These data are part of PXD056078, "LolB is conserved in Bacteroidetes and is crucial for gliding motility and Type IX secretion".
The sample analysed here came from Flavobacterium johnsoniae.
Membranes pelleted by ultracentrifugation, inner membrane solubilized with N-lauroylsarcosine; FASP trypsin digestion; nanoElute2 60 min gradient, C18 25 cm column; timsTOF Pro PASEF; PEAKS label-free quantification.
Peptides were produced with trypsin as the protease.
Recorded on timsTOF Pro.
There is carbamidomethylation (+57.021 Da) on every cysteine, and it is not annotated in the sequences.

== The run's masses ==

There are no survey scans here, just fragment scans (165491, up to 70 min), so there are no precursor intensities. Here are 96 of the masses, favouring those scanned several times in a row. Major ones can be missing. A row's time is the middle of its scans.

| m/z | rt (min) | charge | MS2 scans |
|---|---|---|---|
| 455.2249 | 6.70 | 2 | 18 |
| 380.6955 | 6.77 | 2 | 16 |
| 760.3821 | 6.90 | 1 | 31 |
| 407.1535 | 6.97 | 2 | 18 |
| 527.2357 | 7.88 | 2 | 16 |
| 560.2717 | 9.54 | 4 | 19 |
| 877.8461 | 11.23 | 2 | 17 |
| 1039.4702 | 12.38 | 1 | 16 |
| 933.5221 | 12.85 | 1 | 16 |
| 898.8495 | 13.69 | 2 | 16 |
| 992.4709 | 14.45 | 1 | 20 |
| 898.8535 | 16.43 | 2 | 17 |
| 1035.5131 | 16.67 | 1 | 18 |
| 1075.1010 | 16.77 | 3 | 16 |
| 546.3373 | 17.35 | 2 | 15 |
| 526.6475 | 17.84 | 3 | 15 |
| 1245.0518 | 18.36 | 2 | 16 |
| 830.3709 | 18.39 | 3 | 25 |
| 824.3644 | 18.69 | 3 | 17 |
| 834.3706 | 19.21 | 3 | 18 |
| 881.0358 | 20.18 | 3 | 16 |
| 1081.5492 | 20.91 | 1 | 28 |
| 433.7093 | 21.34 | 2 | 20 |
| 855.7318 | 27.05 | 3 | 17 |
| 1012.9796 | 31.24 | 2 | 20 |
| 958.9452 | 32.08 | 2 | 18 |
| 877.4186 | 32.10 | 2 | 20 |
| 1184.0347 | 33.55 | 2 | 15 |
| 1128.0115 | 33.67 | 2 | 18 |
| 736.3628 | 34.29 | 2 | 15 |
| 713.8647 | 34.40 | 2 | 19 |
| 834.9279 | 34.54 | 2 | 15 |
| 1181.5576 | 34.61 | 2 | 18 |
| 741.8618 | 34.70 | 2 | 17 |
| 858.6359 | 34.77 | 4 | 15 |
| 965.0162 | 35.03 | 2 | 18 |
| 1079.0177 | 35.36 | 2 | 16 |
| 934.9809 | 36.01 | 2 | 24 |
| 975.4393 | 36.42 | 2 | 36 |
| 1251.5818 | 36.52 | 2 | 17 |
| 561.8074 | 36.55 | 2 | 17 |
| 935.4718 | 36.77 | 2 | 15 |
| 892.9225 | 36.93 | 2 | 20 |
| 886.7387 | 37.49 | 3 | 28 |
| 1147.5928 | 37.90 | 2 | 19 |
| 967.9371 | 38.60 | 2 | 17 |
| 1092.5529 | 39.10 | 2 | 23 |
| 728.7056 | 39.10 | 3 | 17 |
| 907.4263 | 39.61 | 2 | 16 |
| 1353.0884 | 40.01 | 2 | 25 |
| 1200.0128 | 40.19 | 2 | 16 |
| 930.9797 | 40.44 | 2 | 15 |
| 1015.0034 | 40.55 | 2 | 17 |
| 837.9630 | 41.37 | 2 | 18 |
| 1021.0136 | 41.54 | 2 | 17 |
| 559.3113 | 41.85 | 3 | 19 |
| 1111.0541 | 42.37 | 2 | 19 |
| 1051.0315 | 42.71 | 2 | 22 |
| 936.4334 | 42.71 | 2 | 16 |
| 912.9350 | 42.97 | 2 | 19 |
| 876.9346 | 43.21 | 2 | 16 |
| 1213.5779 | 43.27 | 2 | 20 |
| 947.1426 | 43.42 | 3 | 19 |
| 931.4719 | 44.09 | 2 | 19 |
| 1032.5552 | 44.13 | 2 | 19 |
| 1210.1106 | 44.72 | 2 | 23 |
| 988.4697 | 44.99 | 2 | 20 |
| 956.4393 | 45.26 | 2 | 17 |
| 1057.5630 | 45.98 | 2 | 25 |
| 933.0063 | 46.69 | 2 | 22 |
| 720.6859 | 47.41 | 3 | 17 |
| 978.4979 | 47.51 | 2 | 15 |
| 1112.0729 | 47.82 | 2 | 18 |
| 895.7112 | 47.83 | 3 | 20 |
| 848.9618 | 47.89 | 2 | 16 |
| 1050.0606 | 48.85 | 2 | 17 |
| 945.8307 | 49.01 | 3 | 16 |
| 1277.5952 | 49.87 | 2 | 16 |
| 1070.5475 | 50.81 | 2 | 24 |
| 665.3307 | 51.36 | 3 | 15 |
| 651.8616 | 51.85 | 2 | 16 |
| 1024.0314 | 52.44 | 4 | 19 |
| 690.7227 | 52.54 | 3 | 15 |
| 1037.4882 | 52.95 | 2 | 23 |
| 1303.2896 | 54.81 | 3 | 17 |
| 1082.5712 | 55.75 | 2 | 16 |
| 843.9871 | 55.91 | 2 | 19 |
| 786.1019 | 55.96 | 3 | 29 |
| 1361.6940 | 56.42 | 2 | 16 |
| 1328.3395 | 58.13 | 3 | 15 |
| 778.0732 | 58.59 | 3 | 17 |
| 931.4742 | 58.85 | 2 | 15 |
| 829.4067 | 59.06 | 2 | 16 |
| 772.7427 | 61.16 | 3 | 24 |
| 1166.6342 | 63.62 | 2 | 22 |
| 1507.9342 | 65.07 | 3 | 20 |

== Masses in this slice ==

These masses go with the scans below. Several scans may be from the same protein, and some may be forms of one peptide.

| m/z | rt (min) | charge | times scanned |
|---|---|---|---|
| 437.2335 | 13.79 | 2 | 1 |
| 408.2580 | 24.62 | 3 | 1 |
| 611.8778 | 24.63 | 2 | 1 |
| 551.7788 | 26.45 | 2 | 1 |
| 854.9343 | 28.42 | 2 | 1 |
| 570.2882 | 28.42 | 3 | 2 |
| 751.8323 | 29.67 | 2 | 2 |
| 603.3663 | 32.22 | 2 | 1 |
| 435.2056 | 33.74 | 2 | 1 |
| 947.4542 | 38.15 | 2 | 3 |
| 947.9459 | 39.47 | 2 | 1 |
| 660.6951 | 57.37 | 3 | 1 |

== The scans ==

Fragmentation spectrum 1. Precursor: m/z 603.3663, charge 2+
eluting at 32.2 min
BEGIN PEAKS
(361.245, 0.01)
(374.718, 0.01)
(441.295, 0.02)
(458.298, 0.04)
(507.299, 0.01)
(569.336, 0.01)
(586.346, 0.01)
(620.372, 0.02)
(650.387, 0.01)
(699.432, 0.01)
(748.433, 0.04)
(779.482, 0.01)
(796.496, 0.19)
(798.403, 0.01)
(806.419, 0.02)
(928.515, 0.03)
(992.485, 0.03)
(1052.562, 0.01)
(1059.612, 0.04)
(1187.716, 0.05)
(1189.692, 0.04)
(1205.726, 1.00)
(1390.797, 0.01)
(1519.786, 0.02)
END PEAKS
Labelled peaks: 361.245: y3 +TLK, 458.298: y4 +P, 586.346: y5 +Q, 699.432: y6 +L, 796.496: y7 +P, 507.299: b5, 620.372: b6 +L, 748.433: b7 +Q, 374.718: b7++, 1059.612: b10 +PTL, 569.336: y5-NH3, 928.515: b9-H2O, 1205.726: precursor, 650.387: int PLQPTL
Assignment: (pyro)-QGIKPLQPTLK (99%)

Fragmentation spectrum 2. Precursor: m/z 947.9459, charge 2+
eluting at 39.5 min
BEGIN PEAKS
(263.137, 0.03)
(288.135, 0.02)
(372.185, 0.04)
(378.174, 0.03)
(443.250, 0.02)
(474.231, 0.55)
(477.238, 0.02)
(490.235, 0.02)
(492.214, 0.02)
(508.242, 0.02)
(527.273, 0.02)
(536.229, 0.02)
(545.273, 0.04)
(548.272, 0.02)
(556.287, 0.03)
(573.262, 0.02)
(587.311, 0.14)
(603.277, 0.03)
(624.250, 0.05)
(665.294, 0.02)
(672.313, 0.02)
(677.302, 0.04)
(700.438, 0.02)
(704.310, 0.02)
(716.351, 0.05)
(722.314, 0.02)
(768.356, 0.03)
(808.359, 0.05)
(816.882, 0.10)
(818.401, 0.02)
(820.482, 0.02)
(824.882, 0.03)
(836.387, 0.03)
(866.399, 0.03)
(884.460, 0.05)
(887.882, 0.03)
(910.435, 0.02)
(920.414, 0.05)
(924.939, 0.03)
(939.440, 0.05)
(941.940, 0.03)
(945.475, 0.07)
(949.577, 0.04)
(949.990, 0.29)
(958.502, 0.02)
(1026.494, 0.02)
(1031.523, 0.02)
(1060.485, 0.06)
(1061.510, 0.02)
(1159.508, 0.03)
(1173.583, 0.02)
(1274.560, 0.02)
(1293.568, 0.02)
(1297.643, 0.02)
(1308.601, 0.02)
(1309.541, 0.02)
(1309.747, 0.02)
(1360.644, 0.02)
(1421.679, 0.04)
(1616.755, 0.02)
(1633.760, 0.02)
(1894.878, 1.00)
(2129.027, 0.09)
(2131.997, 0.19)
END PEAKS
Labelled peaks: 474.231: y4, 587.311: y5 +I, 716.351: y6 +E, 945.475: y8 +QT, 1060.485: y9 +D, 1173.583: y10 +L, 816.882: y14++, 866.399: y15++ +V, 263.137: b2 +YV, 536.229: b5 +N(deam)GT, 722.314: b6 +W, 1421.679: b12, 808.359: y14-NH3++, 704.310: b6-H2O, 508.242: a5, 939.440: precursor-NH3++, 1894.878: precursor
Assignment: YVN(deam)GTWLDQTEIPSDR (90%)

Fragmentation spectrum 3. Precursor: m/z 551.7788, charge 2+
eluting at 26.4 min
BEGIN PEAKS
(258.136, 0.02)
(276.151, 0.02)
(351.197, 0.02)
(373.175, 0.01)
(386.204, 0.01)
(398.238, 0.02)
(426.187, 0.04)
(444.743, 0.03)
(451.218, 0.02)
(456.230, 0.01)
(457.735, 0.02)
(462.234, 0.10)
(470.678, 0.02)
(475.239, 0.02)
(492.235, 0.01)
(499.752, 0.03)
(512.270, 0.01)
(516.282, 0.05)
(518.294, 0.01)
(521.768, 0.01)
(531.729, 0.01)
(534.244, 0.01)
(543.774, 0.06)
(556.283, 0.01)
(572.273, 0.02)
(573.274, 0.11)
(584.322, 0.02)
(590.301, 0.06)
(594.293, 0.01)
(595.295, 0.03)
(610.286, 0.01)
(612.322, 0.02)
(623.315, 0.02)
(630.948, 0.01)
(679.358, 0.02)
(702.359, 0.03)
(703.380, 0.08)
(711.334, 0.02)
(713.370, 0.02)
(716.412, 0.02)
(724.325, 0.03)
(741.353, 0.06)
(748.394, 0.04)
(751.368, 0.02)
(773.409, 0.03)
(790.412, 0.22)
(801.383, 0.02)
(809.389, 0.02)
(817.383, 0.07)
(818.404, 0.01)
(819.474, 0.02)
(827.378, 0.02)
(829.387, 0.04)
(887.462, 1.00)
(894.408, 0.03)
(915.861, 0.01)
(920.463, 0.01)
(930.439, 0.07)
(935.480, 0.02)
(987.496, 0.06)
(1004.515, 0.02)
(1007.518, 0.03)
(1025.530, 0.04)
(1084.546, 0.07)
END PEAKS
Labelled peaks: 276.151: y2 +EK, 462.234: y3 +W, 590.301: y4 +Q, 703.380: y5 +I, 790.412: y6 +S, 887.462: y7 +P, 573.274: y4-NH3, 623.315: b6-H2O, 809.389: b7-H2O, 741.353: int PSIQWE
Assignment: NTPSIQWEK (99%)

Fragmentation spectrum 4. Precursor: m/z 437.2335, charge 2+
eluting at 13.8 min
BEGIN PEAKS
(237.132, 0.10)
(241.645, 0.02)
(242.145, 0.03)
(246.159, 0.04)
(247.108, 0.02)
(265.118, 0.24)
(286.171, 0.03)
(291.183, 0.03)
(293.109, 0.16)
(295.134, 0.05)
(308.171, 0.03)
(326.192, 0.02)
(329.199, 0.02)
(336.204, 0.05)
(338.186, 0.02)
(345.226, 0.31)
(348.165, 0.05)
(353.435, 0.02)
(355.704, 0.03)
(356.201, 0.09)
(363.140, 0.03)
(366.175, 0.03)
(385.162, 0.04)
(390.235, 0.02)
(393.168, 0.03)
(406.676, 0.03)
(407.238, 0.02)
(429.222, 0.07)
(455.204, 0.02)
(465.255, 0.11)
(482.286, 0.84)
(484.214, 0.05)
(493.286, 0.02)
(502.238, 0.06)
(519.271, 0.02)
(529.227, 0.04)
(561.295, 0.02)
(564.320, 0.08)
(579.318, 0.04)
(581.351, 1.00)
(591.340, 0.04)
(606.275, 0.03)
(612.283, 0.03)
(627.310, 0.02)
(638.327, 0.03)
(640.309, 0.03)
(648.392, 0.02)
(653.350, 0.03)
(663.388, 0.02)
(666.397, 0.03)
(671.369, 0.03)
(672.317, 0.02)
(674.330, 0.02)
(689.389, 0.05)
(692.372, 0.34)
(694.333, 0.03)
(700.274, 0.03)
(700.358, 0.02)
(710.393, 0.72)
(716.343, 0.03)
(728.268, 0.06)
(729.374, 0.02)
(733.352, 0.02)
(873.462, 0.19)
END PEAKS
Labelled peaks: 246.159: y2 +AR, 345.226: y3 +V, 482.286: y4 +H, 241.645: y4++, 581.351: y5 +V, 291.183: y5++, 710.393: y6 +E, 355.704: y6++, 293.109: b2 +YE, 465.255: y4-NH3, 564.320: y5-NH3, 692.372: y6-H2O, 265.118: a2, 873.462: precursor, 308.171: int HVA, 336.204: int VHV
Assignment: YEVHVAR (99%)

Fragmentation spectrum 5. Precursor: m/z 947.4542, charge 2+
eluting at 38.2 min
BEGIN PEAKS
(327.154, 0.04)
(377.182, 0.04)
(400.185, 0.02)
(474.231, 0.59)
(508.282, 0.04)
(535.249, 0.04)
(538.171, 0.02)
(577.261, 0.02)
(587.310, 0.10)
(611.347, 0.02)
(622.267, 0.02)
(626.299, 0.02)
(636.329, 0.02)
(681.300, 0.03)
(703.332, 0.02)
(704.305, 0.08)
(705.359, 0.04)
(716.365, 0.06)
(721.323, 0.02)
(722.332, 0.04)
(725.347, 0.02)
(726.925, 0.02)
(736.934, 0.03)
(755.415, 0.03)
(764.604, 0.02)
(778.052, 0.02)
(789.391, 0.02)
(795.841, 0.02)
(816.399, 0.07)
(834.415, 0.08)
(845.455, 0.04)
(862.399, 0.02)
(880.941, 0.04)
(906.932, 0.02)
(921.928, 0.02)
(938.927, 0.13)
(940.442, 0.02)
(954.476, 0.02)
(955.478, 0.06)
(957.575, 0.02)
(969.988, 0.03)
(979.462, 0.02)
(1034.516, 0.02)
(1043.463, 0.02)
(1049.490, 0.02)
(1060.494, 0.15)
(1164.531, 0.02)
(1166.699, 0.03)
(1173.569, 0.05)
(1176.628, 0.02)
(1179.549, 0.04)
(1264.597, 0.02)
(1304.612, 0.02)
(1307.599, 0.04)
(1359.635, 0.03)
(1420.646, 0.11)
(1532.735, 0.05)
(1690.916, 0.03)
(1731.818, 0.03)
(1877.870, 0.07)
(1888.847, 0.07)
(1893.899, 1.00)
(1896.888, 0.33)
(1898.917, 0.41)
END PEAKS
Relative to scan 2, this peptide measures about 0.98 Da lighter. Recurring here: that scan's y4, y5, y6, y9 and y10. Moved by the same mass, divided by the ion's charge: that scan's b5 to 535.249, b6 to 721.323, y14++ to 816.399.
Labelled peaks: 474.231: y4, 587.310: y5 +I, 716.365: y6 +E, 1060.494: y9 +DQT, 1173.569: y10 +L, 1359.635: y11 +W, 816.399: y14++ +NGT, 377.182: b3 +YVN, 535.249: b5 +GT, 721.323: b6 +W, 834.415: b7 +L, 1307.599: b11, 1420.646: b12 +I, 1043.463: y9-NH3, 722.332: y12-NH3++, 703.332: b6-H2O, 704.305: b6-NH3, 938.927: precursor-NH3++, 1893.899: precursor
Assignment: YVNGTWLDQTEIPSDR (99%)

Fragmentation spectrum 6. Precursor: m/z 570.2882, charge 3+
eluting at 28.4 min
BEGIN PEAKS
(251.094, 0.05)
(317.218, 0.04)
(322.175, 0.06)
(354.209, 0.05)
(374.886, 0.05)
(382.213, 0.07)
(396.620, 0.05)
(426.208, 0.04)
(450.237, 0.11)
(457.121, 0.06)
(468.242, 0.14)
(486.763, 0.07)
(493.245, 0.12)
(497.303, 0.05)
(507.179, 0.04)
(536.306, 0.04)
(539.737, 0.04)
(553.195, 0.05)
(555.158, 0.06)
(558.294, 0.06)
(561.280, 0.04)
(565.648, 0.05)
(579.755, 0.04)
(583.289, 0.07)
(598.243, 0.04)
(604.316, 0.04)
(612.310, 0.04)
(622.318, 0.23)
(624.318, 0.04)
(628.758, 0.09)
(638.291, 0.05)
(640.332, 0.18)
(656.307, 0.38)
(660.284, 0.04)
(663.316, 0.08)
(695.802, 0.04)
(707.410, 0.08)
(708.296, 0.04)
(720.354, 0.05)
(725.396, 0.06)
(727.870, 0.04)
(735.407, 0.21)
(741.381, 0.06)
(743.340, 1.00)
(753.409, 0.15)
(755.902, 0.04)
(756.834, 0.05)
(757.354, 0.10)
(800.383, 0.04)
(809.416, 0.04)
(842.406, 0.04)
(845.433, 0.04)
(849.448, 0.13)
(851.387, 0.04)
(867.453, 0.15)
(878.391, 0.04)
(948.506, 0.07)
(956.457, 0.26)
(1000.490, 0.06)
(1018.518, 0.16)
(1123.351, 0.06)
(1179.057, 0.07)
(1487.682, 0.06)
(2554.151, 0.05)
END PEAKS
Labelled peaks: 493.245: y4, 656.307: y5 +Y, 743.340: y6 +S, 842.406: y7 +V, 956.457: y8 +N, 612.310: y11++ +PGI, 640.332: b6, 753.409: b7 +I, 867.453: b8 +N, 638.291: y5-H2O, 468.242: b4-H2O, 622.318: b6-H2O, 735.407: b7-H2O, 849.448: b8-H2O, 948.506: b9-H2O
Assignment: EVKEPGINVSYMNTK (99%)

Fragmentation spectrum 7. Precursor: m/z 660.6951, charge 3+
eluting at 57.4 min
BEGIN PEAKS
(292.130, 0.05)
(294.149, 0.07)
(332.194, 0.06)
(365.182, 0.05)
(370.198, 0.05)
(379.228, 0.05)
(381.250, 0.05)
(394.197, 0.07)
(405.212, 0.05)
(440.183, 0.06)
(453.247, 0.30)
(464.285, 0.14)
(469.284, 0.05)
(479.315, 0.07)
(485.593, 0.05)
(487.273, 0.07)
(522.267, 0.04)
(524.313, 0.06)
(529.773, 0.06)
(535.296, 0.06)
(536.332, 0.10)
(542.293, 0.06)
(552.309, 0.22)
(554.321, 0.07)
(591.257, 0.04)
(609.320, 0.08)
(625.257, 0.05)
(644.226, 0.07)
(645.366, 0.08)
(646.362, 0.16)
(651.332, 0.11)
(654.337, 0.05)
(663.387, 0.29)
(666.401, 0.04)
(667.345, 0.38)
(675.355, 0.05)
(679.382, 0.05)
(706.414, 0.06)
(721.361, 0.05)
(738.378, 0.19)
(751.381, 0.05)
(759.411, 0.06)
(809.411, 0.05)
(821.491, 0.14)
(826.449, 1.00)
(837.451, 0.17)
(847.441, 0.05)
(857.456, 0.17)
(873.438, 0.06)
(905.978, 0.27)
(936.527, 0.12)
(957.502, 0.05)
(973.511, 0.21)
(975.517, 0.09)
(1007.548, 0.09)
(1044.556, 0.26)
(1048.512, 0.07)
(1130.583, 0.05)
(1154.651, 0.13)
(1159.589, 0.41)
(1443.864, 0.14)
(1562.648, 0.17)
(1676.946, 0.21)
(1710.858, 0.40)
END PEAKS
Labelled peaks: 464.285: y4, 663.387: y6 +QA, 332.194: y6++, 826.449: y7 +Y, 973.511: y8 +F, 1044.556: y9 +A, 1159.589: y10 +D, 1710.858: y15, 821.491: b8, 936.527: b9 +D, 1007.548: b10 +A, 646.362: y6-NH3, 809.411: y7-NH3, 405.212: y7-NH3++, 847.441: y15-NH3++, 292.130: int YQ, 453.247: int PIQN, 667.345: int PIQNVD
Assignment: AVVPIQNVDAFYQAFGIK (90%)

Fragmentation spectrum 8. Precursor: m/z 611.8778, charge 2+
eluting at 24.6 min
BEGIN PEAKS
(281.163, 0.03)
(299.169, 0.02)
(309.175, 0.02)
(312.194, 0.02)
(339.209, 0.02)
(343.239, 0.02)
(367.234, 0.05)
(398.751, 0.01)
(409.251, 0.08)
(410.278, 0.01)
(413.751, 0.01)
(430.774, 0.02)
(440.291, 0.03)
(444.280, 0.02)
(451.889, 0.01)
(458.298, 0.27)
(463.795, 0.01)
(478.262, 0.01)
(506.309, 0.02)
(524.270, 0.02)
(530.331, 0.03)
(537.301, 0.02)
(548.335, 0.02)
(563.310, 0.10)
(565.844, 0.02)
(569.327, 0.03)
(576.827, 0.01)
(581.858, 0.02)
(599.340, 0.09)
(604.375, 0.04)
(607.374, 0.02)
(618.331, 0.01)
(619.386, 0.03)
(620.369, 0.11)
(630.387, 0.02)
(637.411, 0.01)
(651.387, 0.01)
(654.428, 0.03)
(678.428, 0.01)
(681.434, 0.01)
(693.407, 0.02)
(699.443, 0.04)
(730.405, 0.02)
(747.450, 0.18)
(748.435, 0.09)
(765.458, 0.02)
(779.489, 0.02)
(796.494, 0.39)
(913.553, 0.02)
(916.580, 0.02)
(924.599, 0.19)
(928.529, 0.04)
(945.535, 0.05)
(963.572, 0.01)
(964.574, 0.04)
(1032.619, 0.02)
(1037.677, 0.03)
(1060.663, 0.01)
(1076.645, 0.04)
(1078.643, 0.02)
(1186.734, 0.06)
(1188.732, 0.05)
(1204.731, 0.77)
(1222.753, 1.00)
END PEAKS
Against scan 1, the neutral mass is about 17.02 Da heavier. Recurring here: that scan's y4, y6 and y7. Moved by the same mass: that scan's b7 to 765.458, b10 to 1076.645.
Labelled peaks: 458.298: y4, 699.443: y6 +LQ, 796.494: y7 +P, 398.751: y7++, 924.599: y8 +K, 1037.677: y9 +I, 299.169: b3 +QGI, 637.411: b6 +KPL, 765.458: b7 +Q, 963.572: b9 +PT, 1076.645: b10 +L, 343.239: y3-H2O, 440.291: y4-H2O, 569.327: y5-NH3, 681.434: y6-H2O, 281.163: b3-H2O, 409.251: b4-H2O, 506.309: b5-H2O, 619.386: b6-H2O, 620.369: b6-NH3, 747.450: b7-H2O, 748.435: b7-NH3, 945.535: b9-H2O, 1222.753: precursor, 312.194: int PTL, 537.301: int PLQPT
Assignment: QGIKPLQPTLK (99%)

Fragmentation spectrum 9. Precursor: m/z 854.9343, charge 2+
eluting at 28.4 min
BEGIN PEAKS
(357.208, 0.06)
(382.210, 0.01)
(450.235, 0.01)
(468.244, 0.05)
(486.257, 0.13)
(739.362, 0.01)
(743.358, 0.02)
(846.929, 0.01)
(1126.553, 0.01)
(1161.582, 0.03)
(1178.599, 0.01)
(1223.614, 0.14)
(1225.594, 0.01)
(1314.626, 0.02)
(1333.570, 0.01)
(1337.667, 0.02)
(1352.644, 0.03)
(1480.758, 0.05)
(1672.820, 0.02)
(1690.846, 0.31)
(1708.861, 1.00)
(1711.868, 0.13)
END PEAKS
Labelled peaks: 1126.553: y10, 1223.614: y11 +P, 1352.644: y12 +E, 1480.758: y13 +K, 357.208: b3 +EVK, 486.257: b4 +E, 468.244: b4-H2O, 1708.861: precursor, 382.210: int PGIN
Assignment: EVKEPGINVSYMNTK (90%)

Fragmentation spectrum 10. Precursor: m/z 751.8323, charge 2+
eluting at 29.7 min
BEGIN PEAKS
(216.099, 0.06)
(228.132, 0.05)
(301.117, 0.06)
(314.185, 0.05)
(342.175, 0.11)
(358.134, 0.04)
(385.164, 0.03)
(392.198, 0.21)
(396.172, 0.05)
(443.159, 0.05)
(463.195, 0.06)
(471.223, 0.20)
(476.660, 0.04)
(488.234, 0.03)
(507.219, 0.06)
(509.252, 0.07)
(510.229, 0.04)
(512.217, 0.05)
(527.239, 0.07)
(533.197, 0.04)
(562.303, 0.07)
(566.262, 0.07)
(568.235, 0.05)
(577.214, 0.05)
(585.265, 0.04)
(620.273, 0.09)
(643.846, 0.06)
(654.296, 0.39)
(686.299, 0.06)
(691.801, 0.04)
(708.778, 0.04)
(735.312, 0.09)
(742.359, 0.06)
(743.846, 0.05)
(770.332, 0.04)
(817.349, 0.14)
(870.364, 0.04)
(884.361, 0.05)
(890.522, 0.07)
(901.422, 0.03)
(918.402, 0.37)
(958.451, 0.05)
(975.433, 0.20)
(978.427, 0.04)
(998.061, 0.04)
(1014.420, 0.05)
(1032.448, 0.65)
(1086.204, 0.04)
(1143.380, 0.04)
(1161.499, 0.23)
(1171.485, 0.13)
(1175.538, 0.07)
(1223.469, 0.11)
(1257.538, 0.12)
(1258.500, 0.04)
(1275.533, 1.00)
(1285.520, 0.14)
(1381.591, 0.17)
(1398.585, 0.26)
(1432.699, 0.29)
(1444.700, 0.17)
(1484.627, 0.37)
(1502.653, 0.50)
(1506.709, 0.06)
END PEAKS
Labelled peaks: 392.198: y3 +NMK, 507.219: y4 +D, 654.296: y5 +F, 817.349: y6 +Y, 918.402: y7 +T, 975.433: y8 +G, 1032.448: y9 +G, 1161.499: y10 +E, 1275.533: y11 +N, 228.132: b2 +NI, 342.175: b3 +N, 471.223: b4 +E, 585.265: b6 +GG, 686.299: b7 +T, 1014.420: y9-H2O, 1257.538: y11-H2O, 1258.500: y11-NH3, 510.229: b5-H2O, 568.235: b6-NH3, 978.427: b9-H2O, 314.185: a3, 1502.653: precursor, 216.099: int GGT, 301.117: int NEG, 358.134: int NEGG
Assignment: NINEGGTYFDNMK (99%)

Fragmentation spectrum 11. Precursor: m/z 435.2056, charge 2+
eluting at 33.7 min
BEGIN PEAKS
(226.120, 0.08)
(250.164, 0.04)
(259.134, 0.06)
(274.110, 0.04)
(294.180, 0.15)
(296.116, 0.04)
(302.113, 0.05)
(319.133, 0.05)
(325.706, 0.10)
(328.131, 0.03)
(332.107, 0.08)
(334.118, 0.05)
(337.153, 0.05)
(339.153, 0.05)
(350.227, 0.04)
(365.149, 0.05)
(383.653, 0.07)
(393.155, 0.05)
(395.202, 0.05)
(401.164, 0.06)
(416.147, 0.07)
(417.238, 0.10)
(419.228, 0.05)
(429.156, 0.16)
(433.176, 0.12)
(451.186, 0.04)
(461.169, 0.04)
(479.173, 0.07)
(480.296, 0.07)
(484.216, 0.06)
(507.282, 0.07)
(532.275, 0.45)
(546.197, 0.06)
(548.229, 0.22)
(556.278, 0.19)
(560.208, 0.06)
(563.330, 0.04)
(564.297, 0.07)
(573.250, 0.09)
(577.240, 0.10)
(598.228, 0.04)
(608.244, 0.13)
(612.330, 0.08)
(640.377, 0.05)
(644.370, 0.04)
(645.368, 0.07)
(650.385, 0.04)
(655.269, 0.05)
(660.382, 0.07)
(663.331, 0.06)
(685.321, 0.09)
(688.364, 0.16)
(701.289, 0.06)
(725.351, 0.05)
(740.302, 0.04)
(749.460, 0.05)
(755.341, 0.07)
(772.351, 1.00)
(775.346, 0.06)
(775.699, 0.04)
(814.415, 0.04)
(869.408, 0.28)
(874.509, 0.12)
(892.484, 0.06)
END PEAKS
Labelled peaks: 294.180: y2 +FK, 556.278: y4 +DF, 685.321: y5 +E, 772.351: y6 +S, 429.156: b4, 401.164: a4, 869.408: precursor, 332.107: int SED
Assignment: PSEDFFK (95%)

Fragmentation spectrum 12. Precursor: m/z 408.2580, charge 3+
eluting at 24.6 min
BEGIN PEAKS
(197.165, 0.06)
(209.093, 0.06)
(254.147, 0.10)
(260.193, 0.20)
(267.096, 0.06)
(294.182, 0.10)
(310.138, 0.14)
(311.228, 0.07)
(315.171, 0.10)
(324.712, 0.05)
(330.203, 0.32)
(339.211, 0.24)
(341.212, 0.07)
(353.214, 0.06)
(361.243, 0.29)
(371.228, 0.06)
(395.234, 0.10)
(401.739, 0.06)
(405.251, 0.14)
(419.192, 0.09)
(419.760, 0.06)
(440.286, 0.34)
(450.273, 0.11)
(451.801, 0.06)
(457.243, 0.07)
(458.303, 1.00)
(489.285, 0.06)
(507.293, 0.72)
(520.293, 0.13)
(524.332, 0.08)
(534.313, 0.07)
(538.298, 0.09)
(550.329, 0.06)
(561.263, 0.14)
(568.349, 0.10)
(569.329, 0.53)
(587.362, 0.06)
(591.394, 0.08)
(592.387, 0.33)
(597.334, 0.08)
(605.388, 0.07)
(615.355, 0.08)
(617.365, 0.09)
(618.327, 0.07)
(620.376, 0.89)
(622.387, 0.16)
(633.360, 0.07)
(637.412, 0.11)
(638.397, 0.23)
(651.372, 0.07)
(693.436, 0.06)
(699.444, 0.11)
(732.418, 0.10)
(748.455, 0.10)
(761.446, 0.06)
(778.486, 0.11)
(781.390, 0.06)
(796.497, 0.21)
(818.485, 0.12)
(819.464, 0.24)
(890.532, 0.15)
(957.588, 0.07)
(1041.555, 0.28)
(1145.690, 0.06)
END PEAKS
The same neutral mass as scan 8, at another charge and at about the same time. The peaks in common include that scan's b6, y4, y6 and y7.
Labelled peaks: 260.193: y2 +LK, 361.243: y3 +T, 458.303: y4 +P, 699.444: y6 +LQ, 796.497: y7 +P, 524.332: b5, 637.412: b6 +L, 440.286: y4-H2O, 568.349: y5-H2O, 569.329: y5-NH3, 341.212: y6-H2O++, 778.486: y7-H2O, 507.293: b5-NH3, 254.147: b5-NH3++, 620.376: b6-NH3
Assignment: QGIKPLQPTLK (99%)

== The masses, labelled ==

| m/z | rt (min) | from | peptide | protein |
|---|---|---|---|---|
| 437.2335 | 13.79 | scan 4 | YEVHVAR | PgPepO oligopeptidase peptidase family M13 (A5FLC8) |
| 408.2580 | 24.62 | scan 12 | QGIKPLQPTLK | PgPepO oligopeptidase peptidase family M13 (A5FLC8) |
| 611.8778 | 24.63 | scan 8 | QGIKPLQPTLK | PgPepO oligopeptidase peptidase family M13 (A5FLC8) |
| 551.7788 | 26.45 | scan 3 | NTPSIQWEK | PgPepO oligopeptidase peptidase family M13 (A5FLC8) |
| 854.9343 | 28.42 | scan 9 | EVKEPGINVSYMNTK | PgPepO oligopeptidase peptidase family M13 (A5FLC8) |
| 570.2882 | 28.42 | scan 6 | EVKEPGINVSYMNTK | PgPepO oligopeptidase peptidase family M13 (A5FLC8) |
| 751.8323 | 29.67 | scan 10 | NINEGGTYFDNMK | PgPepO oligopeptidase peptidase family M13 (A5FLC8) |
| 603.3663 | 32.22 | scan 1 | (pyro)-QGIKPLQPTLK | PgPepO oligopeptidase peptidase family M13 (A5FLC8) |
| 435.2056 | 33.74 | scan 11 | PSEDFFK | PgPepO oligopeptidase peptidase family M13 (A5FLC8) |
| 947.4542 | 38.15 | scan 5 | YVNGTWLDQTEIPSDR | PgPepO oligopeptidase peptidase family M13 (A5FLC8) |
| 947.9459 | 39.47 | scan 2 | YVN(deam)GTWLDQTEIPSDR | PgPepO oligopeptidase peptidase family M13 (A5FLC8) |
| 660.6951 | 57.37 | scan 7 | AVVPIQNVDAFYQAFGIK | PgPepO oligopeptidase peptidase family M13 (A5FLC8) |

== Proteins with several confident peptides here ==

- Scans 1, 2, 3, 4, 5, 6, 7, 8, 9, 10, 11 and 12: 8 peptides of PgPepO oligopeptidase peptidase family M13 (Fjoh_0959, A5FLC8). These scans cover residues 39-53, 56-78, 133-143, 216-222, 276-284, 450-462 and 665-682 of its 698 residues.